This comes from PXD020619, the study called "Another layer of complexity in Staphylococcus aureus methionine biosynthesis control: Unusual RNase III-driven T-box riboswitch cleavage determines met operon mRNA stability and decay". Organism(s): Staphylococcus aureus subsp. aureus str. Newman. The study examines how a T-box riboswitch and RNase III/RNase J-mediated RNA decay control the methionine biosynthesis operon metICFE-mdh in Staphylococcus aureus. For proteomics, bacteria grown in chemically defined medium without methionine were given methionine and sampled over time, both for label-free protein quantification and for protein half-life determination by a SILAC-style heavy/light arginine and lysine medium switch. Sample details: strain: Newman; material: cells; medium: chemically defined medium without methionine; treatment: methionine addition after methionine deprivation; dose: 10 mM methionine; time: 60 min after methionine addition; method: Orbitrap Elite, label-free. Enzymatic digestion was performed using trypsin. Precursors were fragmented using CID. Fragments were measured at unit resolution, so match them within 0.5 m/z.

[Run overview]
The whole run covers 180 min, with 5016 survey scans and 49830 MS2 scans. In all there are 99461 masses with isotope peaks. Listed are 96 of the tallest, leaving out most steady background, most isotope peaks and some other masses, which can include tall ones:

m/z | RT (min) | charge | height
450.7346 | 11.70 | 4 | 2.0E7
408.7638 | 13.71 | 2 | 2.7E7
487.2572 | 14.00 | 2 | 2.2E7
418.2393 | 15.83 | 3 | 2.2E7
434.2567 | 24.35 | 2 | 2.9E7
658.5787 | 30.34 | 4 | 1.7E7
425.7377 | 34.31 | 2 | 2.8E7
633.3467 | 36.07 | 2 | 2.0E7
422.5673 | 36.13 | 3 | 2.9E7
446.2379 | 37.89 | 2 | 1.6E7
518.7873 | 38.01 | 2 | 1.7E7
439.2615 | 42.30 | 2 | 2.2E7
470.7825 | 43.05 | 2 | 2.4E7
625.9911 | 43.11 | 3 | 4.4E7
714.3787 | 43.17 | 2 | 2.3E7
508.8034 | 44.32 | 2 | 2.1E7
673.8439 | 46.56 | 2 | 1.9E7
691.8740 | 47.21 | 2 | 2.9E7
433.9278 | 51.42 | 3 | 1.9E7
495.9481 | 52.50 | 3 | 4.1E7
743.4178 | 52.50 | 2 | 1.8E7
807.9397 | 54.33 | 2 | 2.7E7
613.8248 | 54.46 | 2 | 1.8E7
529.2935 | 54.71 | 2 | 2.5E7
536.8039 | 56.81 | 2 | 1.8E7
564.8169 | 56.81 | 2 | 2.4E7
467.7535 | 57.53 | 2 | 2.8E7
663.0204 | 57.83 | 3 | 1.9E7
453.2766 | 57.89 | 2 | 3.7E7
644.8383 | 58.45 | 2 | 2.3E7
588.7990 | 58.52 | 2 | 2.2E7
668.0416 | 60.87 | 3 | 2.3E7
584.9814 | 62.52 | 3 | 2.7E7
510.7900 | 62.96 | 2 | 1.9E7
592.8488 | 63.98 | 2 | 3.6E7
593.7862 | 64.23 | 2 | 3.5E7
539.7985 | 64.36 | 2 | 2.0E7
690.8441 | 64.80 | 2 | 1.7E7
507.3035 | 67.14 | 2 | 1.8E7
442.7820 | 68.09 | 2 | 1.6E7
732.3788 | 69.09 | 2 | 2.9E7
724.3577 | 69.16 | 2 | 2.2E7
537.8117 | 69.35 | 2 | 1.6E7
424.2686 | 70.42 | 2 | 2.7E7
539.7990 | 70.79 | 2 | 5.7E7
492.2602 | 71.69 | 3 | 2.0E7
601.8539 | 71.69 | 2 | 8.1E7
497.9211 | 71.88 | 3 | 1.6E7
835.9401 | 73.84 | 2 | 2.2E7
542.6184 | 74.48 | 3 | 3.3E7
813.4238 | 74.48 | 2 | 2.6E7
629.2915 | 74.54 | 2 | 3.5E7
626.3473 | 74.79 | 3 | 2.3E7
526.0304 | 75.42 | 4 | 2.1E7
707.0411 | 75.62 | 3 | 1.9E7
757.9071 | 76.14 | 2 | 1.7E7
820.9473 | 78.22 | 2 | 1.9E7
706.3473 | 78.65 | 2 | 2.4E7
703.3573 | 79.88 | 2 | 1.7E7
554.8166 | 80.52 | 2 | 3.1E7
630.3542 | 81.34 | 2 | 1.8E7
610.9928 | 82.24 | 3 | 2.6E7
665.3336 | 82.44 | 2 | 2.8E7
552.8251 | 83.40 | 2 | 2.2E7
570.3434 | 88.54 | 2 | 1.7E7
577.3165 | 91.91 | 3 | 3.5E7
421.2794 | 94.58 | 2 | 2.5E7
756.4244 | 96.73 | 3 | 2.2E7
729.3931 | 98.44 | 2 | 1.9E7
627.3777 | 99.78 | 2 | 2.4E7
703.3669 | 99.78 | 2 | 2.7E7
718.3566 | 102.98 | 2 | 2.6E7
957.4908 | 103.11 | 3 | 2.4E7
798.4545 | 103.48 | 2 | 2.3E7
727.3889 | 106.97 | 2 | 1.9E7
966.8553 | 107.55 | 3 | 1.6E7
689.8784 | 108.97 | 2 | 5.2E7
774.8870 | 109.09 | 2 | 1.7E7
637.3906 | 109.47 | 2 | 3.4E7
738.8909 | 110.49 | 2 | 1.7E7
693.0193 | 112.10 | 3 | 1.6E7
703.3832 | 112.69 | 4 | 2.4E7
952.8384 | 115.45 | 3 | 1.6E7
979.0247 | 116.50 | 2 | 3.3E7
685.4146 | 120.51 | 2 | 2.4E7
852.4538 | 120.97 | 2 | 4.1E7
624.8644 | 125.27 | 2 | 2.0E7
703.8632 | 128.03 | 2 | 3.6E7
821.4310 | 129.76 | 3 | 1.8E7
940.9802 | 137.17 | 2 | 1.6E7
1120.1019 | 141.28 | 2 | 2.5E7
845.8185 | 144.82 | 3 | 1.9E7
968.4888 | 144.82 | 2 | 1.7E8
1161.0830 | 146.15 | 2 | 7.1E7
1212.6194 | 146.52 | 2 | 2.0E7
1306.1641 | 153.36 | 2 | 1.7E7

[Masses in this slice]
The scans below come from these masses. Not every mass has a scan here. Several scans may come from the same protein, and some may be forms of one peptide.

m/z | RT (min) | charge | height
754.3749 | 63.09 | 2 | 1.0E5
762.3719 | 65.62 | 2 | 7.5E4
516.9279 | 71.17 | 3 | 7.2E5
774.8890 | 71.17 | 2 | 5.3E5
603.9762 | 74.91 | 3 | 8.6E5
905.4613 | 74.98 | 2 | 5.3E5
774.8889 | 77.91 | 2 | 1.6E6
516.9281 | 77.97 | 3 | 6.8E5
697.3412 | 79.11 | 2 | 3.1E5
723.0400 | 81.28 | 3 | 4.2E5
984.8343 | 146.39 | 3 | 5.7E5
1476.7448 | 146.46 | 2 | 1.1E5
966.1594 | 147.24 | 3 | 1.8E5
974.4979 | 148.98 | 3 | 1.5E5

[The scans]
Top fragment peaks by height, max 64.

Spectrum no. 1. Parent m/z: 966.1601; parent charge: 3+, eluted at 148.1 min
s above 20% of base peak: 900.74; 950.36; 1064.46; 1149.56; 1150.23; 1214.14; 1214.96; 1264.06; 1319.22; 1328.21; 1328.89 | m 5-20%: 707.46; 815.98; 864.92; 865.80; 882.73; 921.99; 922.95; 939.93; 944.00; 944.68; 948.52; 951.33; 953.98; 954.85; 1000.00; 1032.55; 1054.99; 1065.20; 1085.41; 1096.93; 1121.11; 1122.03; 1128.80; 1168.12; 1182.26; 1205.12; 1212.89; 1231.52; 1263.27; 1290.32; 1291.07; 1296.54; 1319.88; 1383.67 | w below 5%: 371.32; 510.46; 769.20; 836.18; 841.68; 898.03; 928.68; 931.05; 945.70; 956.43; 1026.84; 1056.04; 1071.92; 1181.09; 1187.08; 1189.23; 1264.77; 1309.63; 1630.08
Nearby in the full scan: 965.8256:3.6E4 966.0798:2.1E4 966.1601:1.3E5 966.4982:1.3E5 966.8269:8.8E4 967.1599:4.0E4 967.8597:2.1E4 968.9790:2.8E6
Potential peptides:
  IQEVEGLEVVAVN[Deamidated]DLTDDDM[Oxidation]LAHLLK [80%]
Annotated peaks: b3 at 371.32, y4 at 510.46, y14^2 at 815.98, y7 at 841.68, y15^2 at 865.80, y16^2 at 900.74, y25-17^3 or y25-18^3 at 922.95, y17^2 at 950.36, y8 at 956.43, y18^2 at 1000.00, y19^2 at 1064.46, y20^2 at 1121.11, y21^2 or b21-18^2 at 1149.56, y22-18^2 at 1205.12, y22^2 at 1214.14, y23^2 at 1264.06, b24^2 or y24-18^2 at 1319.22, y24^2 at 1328.21

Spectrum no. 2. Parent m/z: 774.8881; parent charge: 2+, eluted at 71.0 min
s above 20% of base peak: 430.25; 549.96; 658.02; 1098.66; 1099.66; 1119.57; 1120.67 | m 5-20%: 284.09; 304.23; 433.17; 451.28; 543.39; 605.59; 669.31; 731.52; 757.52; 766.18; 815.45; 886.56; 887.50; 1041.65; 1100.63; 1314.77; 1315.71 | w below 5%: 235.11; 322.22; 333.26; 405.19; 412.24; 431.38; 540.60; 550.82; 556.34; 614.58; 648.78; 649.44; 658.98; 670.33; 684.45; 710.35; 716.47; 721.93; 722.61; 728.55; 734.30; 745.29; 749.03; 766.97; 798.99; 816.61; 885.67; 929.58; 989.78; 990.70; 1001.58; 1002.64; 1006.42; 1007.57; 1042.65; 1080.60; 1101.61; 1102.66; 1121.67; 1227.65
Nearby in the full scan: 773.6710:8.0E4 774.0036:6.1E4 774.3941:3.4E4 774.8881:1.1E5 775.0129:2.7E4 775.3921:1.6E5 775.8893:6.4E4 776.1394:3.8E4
Potential peptides:
  SFSEPDASK[Carbamidomethyl]LPWK [90%]
Annotated peaks: b2 at 235.11, b3-18 at 304.23, b3 at 322.22, y2 at 333.26, y3-18 at 412.24, y3 at 430.25, y3 isotope at 431.38, b4-18 at 433.17, b4 at 451.28, y4 at 543.39, y9^2 at 549.96, y10-18^2 at 605.59, y11^2 at 658.02, y5 at 728.55, y12^2 at 731.52, b7 at 734.30, parent-18^2 at 766.18, y6 at 815.45, y6 isotope at 816.61, y7 at 886.56, y7 isotope at 887.50, y8 at 1001.58, y8 isotope at 1002.64, b9 at 1006.42, b9 isotope at 1007.57, y9-18 at 1080.60, y9 at 1098.66, y9 isotope at 1099.66, b10 at 1119.57, b10 isotope at 1120.67, y10 at 1227.65, y11 at 1314.77, y11 isotope at 1315.71

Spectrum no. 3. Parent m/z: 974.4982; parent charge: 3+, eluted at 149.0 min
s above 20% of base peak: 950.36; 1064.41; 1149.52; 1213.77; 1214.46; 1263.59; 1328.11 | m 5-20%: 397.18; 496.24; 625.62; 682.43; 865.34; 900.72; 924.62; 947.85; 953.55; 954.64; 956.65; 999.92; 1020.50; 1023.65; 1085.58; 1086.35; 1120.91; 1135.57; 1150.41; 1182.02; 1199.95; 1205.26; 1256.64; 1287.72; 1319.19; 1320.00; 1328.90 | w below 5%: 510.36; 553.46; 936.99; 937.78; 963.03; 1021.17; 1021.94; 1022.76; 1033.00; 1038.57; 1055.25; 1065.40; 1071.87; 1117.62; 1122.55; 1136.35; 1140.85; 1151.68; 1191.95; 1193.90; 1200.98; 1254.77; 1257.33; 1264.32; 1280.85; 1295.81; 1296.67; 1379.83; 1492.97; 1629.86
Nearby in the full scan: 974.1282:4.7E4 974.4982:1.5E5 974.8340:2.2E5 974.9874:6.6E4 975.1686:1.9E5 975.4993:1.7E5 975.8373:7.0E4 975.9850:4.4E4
Potential peptides:
  [Delta:H(2)C(2)]-IQEVEGLEVVAVNDLTDDDM[Oxidation]LAHLLK [85%]
Annotated peaks: b3 at 397.18, b4 at 496.24, y4 at 510.36, b6 at 682.43, y15^2 at 865.34, y16^2 at 900.72, b8 at 924.62, y17^2 at 950.36, y8 at 956.65, y18^2 at 999.92, b9 at 1023.65, y19^2 at 1064.41, y20^2 at 1120.91, b10 at 1122.55, y21^2 at 1149.52, b11 at 1193.90, y22^2 at 1213.77, y23^2 at 1263.59, y11 at 1287.72, y24^2 at 1328.11, y14 at 1629.86

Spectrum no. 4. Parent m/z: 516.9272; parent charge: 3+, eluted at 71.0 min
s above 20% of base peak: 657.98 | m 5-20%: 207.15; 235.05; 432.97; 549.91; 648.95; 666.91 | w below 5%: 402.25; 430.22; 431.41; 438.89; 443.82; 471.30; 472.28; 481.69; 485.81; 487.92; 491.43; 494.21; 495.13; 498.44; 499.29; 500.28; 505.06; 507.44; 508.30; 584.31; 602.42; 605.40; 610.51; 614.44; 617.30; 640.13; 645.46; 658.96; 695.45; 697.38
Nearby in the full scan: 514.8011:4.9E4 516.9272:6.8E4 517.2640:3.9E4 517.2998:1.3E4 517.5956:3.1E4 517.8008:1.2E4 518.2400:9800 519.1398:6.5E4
Potential peptides:
  SFSEPDASK[Carbamidomethyl]LPWK [35%]
Annotated peaks: a2 at 207.15, b2 at 235.05, y7^2 at 443.82, y9^2 at 549.91, y10-18^2 at 605.40, y10^2 at 614.44, y11-18^2 at 648.95, y11^2 at 657.98

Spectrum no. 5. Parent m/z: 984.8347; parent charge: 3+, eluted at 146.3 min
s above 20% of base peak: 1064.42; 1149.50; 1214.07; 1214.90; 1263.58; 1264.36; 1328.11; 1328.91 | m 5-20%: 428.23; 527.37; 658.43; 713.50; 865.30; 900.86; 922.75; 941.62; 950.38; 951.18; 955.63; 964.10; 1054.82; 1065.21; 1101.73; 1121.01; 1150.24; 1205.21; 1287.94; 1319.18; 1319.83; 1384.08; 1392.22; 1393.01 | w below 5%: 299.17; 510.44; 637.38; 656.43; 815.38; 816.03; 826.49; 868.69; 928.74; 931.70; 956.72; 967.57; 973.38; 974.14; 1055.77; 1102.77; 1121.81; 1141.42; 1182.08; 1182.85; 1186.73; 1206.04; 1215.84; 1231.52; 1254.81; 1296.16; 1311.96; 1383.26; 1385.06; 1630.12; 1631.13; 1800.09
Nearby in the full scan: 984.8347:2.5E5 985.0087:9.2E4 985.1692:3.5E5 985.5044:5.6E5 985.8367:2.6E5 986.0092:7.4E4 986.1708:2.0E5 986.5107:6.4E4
Against scan 3, this peptide measures about 31.01 Da heavier. Shared peaks include that scan's y15^2, y16^2, y17^2, y19^2, y21^2, y22^2, y23^2 and y24^2. Moved by the same mass: scan 3's b3 to 428.23, b4 to 527.37, b6 to 713.50, b8 to 955.63.
Potential peptides:
  [Carbamidomethyl]-IQEVEGLEVVAVNDLTDDDM[Oxidation]LAHLLK [70%]
Annotated peaks: b2 at 299.17, b3 at 428.23, b4 at 527.37, b5 at 656.43, b6 at 713.50, b7 at 826.49, y15^2 at 865.30, y16^2 at 900.86, y17^2 at 950.38, b8 at 955.63, y19^2 at 1064.42, y20^2 or b20-18^2 at 1121.01, y21^2 at 1149.50, y22^2 at 1214.07, y23^2 at 1263.58, y24^2 at 1328.11, y16 at 1800.09

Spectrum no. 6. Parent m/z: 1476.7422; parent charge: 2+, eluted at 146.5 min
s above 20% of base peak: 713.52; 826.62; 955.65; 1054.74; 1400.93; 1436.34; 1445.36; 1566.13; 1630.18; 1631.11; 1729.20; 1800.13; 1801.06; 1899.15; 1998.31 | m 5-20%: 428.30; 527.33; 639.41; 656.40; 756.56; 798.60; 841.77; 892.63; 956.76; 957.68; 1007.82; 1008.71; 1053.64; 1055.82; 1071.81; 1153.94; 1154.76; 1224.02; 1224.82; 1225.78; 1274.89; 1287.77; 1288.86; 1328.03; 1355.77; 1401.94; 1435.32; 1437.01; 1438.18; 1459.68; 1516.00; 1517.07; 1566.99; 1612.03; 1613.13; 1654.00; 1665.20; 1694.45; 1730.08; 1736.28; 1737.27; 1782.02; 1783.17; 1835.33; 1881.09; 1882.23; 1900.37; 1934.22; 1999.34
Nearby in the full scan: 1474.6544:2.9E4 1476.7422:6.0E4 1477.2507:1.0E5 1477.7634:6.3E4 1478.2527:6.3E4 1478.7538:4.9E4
Against scan 3, this peptide measures about 31.00 Da heavier. Shared peaks include scan 3's y8, y11, y14 and y24^2. Moved by the same mass: that scan's b3 to 428.30, b6 to 713.52, b8 to 955.65, b9 to 1054.74, b10 to 1153.94.
Potential peptides:
  [Carbamidomethyl]-IQEVEGLEVVAVNDLTDDDM[Oxidation]LAHLLK [70%]
Annotated peaks: b3 at 428.30, b5-17 at 639.41, b5 at 656.40, b6 at 713.52, a7 at 798.60, b7 at 826.62, y7 at 841.77, b8 at 955.65, y8 at 956.76, y8 isotope at 957.68, y9-18 at 1053.64, b9 at 1054.74, b9 isotope at 1055.82, y9 at 1071.81, b10 at 1153.94, b10 isotope at 1154.76, b11 at 1224.82, b11 isotope at 1225.78, y11 at 1287.77, y11 isotope at 1288.86, y24^2 at 1328.03, y12 at 1400.93, y12 isotope at 1401.94, y13 at 1516.00, y13 isotope at 1517.07, y14-18 at 1612.03, y14 at 1630.18, y14 isotope at 1631.11, y15 at 1729.20, y15 isotope at 1730.08, y16-18 at 1782.02, y16-18 isotope at 1783.17, y16 at 1800.13, y16 isotope at 1801.06, y17-18 at 1881.09, b17 at 1882.23, y17 at 1899.15, y18 at 1998.31, y18 isotope at 1999.34

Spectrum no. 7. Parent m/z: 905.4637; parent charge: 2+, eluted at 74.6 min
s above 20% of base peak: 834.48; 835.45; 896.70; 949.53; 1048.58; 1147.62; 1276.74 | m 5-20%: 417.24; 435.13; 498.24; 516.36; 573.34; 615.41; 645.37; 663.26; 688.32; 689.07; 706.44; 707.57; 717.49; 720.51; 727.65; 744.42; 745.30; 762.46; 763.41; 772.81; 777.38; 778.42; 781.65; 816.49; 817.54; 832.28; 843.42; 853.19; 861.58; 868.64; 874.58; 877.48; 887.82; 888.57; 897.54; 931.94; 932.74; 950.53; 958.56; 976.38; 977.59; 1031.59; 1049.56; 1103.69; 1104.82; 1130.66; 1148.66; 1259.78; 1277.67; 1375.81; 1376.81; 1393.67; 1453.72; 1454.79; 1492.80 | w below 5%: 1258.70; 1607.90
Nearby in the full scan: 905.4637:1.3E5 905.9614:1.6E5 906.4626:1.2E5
Potential peptides:
  FTGEVEVVDGGFRVNGK [99%]
Annotated peaks: b4 at 435.13, b5-18 at 516.36, y5 at 573.34, b6-18 at 645.37, b6 at 663.26, y13^2 or b13-18^2 at 688.32, y6 at 720.51, b7-18 at 744.42, b7-18 isotope at 745.30, b7 at 762.46, b7 isotope at 763.41, y7 at 777.38, y7 isotope at 778.42, y15^2 at 781.65, y8-18 at 816.49, y8-17 at 817.54, y16^2 or b16^2 at 832.28, y8 at 834.48, y8 isotope at 835.45, b8-18 at 843.42, b8 at 861.58, parent-18^2 at 896.70, y9 at 949.53, y9 isotope at 950.53, b9-18 at 958.56, b9 at 976.38, y10-17 at 1031.59, y10 at 1048.58, y10 isotope at 1049.56, y11-17 at 1130.66, y11 at 1147.62, y11 isotope at 1148.66, y12-18 at 1258.70, y12-17 at 1259.78, y12 at 1276.74, y12 isotope at 1277.67, y13 at 1375.81, b13 at 1393.67, b14 at 1492.80

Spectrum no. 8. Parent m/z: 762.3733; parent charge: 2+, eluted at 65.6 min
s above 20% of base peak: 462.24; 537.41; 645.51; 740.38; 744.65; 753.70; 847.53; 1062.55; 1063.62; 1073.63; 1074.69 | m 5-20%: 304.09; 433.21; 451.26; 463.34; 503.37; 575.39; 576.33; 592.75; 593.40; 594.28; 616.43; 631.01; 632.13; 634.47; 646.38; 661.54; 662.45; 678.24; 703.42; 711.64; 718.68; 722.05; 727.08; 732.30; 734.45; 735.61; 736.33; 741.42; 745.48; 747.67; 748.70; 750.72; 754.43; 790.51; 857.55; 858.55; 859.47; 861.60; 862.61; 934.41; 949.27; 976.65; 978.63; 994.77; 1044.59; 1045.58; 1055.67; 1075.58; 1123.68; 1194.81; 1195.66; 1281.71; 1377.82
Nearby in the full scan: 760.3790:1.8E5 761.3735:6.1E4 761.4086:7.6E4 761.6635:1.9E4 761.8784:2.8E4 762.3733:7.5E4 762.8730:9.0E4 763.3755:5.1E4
Against scan 2, the neutral mass is about 25.03 Da lighter. Shared peaks include scan 2's b4 and b7. Shifted by that mass: that scan's y5 to 703.42, y6 to 790.51, y7 to 861.60, y8 to 976.65, y9 to 1073.63.
Potential peptides:
  SFSEPDASKLPW[Dioxidation]K [90%]
Annotated peaks: b3-18 at 304.09, b4-18 at 433.21, b4 at 451.26, y3 at 462.24, y3 isotope at 463.34, y9^2 at 537.41, y4 at 575.39, y11^2 at 645.51, y5 at 703.42, b7 at 734.45, parent-18^2 at 753.70, y6 at 790.51, y7 at 861.60, y7 isotope at 862.61, y8 at 976.65, b10-18 at 1044.59, y9-18 at 1055.67, b10 at 1062.55, b10 isotope at 1063.62, y9 at 1073.63, y9 isotope at 1074.69, b12 at 1377.82

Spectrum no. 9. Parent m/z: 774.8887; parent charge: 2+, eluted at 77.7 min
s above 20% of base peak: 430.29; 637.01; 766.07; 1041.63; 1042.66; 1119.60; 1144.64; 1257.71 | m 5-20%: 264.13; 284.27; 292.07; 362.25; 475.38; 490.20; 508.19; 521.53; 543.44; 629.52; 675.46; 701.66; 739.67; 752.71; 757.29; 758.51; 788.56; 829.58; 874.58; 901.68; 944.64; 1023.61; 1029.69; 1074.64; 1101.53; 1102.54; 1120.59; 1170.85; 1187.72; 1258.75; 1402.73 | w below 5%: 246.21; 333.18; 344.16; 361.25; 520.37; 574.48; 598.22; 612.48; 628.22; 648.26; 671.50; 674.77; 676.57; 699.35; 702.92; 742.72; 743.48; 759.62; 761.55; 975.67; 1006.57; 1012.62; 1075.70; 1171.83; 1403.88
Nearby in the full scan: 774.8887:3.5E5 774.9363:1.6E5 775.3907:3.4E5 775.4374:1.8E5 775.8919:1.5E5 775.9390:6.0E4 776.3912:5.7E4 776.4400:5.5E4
The same precursor as scan 2, but 7 min later. A modification may sit on another residue here, which would move the fragments between the two sites. Shared peaks include that scan's b9, b10, y2, y3 and y4.
Potential peptides:
  [Carbamidomethyl]-SFSEPDASKLPWK [85%]
Annotated peaks: a2 at 264.13, b2 at 292.07, y2 at 333.18, b3-18 at 361.25, y3 at 430.29, b4-18 at 490.20, b4 at 508.19, y9^2 at 521.53, y4 at 543.44, y11^2 at 629.52, y5 at 671.50, y12^2 at 702.92, y6 at 758.51, y6 isotope at 759.62, parent-18^2 at 766.07, y7 at 829.58, y8 at 944.64, b9 at 1006.57, y9-18 at 1023.61, y9 at 1041.63, y9 isotope at 1042.66, b10-18 at 1101.53, b10 at 1119.60, b10 isotope at 1120.59, y11 at 1257.71, y11 isotope at 1258.75, b12 at 1402.73, b12 isotope at 1403.88

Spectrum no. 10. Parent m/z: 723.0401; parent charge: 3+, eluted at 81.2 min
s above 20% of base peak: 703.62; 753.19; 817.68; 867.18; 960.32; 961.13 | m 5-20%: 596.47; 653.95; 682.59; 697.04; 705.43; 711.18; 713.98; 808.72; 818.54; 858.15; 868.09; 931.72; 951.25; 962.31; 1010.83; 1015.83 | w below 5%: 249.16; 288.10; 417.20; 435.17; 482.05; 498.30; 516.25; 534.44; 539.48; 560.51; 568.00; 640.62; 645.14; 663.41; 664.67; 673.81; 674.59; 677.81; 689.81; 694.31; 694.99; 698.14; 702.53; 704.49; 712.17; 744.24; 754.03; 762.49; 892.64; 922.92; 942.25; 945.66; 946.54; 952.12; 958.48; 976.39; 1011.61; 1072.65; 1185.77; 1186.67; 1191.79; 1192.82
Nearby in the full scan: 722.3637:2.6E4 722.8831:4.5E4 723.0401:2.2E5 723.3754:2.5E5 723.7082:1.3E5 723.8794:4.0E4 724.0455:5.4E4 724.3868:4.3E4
Compared with scan 7, this peptide measures about 357.19 Da heavier. Recurring here: scan 7's b4, b6, b7 and b9. Shifted by that mass, divided by the ion's charge: that scan's y8 to 1191.79 (y11 here), y15^2 to 960.32 (y18^2 here).
Potential peptides:
  FTGEVEVVDGGFRVN[Deamidated]GKEVK [75%]
Annotated peaks: b2 at 249.16, b3-18 at 288.10, b4-18 at 417.20, b4 at 435.17, b5-18 at 516.25, b5 at 534.44, y5 at 560.51, y10^2 at 568.00, y11^2 at 596.47, y12^2 at 653.95, b6 at 663.41, y13^2 at 703.62, y14^2 at 753.19, b7 at 762.49, y15-18^2 at 808.72, y15^2 at 817.68, y16^2 at 867.18, y17^2 at 931.72, y18-18^2 at 951.25, b9-18 at 958.48, y18^2 at 960.32, b9 at 976.39, y19^2 or b19^2 at 1010.83, y11 at 1191.79

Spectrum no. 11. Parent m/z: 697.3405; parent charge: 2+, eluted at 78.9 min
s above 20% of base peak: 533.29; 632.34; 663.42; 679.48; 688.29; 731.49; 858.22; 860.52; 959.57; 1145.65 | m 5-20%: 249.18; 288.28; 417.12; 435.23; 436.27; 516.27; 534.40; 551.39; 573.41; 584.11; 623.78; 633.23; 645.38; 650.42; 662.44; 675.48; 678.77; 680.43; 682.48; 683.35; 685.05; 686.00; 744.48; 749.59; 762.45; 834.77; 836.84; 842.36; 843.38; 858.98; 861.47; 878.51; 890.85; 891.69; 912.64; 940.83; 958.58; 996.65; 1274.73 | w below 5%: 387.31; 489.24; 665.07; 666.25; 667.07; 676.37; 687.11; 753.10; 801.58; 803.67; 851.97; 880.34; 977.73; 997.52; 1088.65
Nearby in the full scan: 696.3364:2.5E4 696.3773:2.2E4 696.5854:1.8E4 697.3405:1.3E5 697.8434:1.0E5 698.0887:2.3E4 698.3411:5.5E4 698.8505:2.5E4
Potential peptides: unassigned

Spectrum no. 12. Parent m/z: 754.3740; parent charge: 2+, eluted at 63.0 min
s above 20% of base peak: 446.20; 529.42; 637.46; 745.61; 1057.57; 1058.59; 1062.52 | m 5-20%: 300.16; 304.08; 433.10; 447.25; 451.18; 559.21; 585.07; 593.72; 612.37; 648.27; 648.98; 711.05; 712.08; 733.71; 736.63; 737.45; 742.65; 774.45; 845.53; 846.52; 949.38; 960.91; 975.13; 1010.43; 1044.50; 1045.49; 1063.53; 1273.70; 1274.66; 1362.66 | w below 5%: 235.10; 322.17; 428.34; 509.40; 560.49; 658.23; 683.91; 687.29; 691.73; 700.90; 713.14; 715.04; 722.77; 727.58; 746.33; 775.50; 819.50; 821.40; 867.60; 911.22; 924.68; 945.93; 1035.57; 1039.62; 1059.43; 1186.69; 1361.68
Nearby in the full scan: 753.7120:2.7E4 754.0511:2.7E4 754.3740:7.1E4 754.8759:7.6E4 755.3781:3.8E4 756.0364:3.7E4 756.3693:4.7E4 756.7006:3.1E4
Relative to scan 2, this peptide measures about 41.03 Da lighter. Recurring here: that scan's b2, b3 and b4. Shifted by that mass, divided by the ion's charge: scan 2's y5 to 687.29, y6 to 774.45, y7 to 845.53, y9 to 1057.57, y9^2 to 529.42.
Potential peptides:
  SFSEPDASKLPW[Oxidation]K [60%]
  SFSEPDASKLP[Oxidation]WK [15%]
Annotated peaks, taking the likeliest candidate: b2 at 235.10, b3-18 at 304.08, b3 at 322.17, b4-18 at 433.10, y3 at 446.20, y3 isotope at 447.25, b4 at 451.18, y9^2 at 529.42, y4 at 559.21, y10-18^2 at 585.07, y11^2 at 637.46, y5 at 687.29, y12^2 at 711.05, parent-18^2 at 745.61, y6 at 774.45, y6 isotope at 775.50, b8 at 821.40, y7 at 845.53, y7 isotope at 846.52, b9 at 949.38, y9-18 at 1039.62, b10-18 at 1044.50, y9 at 1057.57, y9 isotope at 1058.59, b10 at 1062.52, b10 isotope at 1063.53, y10 at 1186.69, y11 at 1273.70, y11 isotope at 1274.66, b12 at 1361.68

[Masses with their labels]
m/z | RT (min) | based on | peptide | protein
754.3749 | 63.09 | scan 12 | SFSEPDASKLPW[Oxidation]K (uncertain) | gapA, if the peptide is right
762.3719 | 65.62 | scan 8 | SFSEPDASKLPW[Dioxidation]K | gapA
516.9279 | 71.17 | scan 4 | SFSEPDASK[Carbamidomethyl]LPWK (only a guess) | gapA, if the peptide is right
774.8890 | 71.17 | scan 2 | SFSEPDASK[Carbamidomethyl]LPWK | gapA
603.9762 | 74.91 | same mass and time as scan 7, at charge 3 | FTGEVEVVDGGFRVNGK | gapA
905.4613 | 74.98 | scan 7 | FTGEVEVVDGGFRVNGK | gapA
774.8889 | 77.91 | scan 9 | [Carbamidomethyl]-SFSEPDASKLPWK | gapA
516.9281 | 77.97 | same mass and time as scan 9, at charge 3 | [Carbamidomethyl]-SFSEPDASKLPWK | gapA
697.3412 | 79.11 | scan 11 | unknown | -
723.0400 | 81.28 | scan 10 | FTGEVEVVDGGFRVN[Deamidated]GKEVK (uncertain) | gapA, if the peptide is right
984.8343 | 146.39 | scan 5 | [Carbamidomethyl]-IQEVEGLEVVAVNDLTDDDM[Oxidation]LAHLLK (uncertain) | gapA, if the peptide is right
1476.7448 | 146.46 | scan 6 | [Carbamidomethyl]-IQEVEGLEVVAVNDLTDDDM[Oxidation]LAHLLK (uncertain) | gapA, if the peptide is right
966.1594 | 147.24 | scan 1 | IQEVEGLEVVAVN[Deamidated]DLTDDDM[Oxidation]LAHLLK (uncertain) | gapA, if the peptide is right
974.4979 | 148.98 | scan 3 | [Delta:H(2)C(2)]-IQEVEGLEVVAVNDLTDDDM[Oxidation]LAHLLK | gapA

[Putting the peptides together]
- Scans 2, 3, 7, 8 and 9: 3 peptides of Glyceraldehyde-3-phosphate dehydrogenase (gapA, P0A038). These scans cover residues 21-46, 54-70 and 74-86 of its 336 residues. Scans 1, 4, 5, 6, 10 and 12 may belong here too.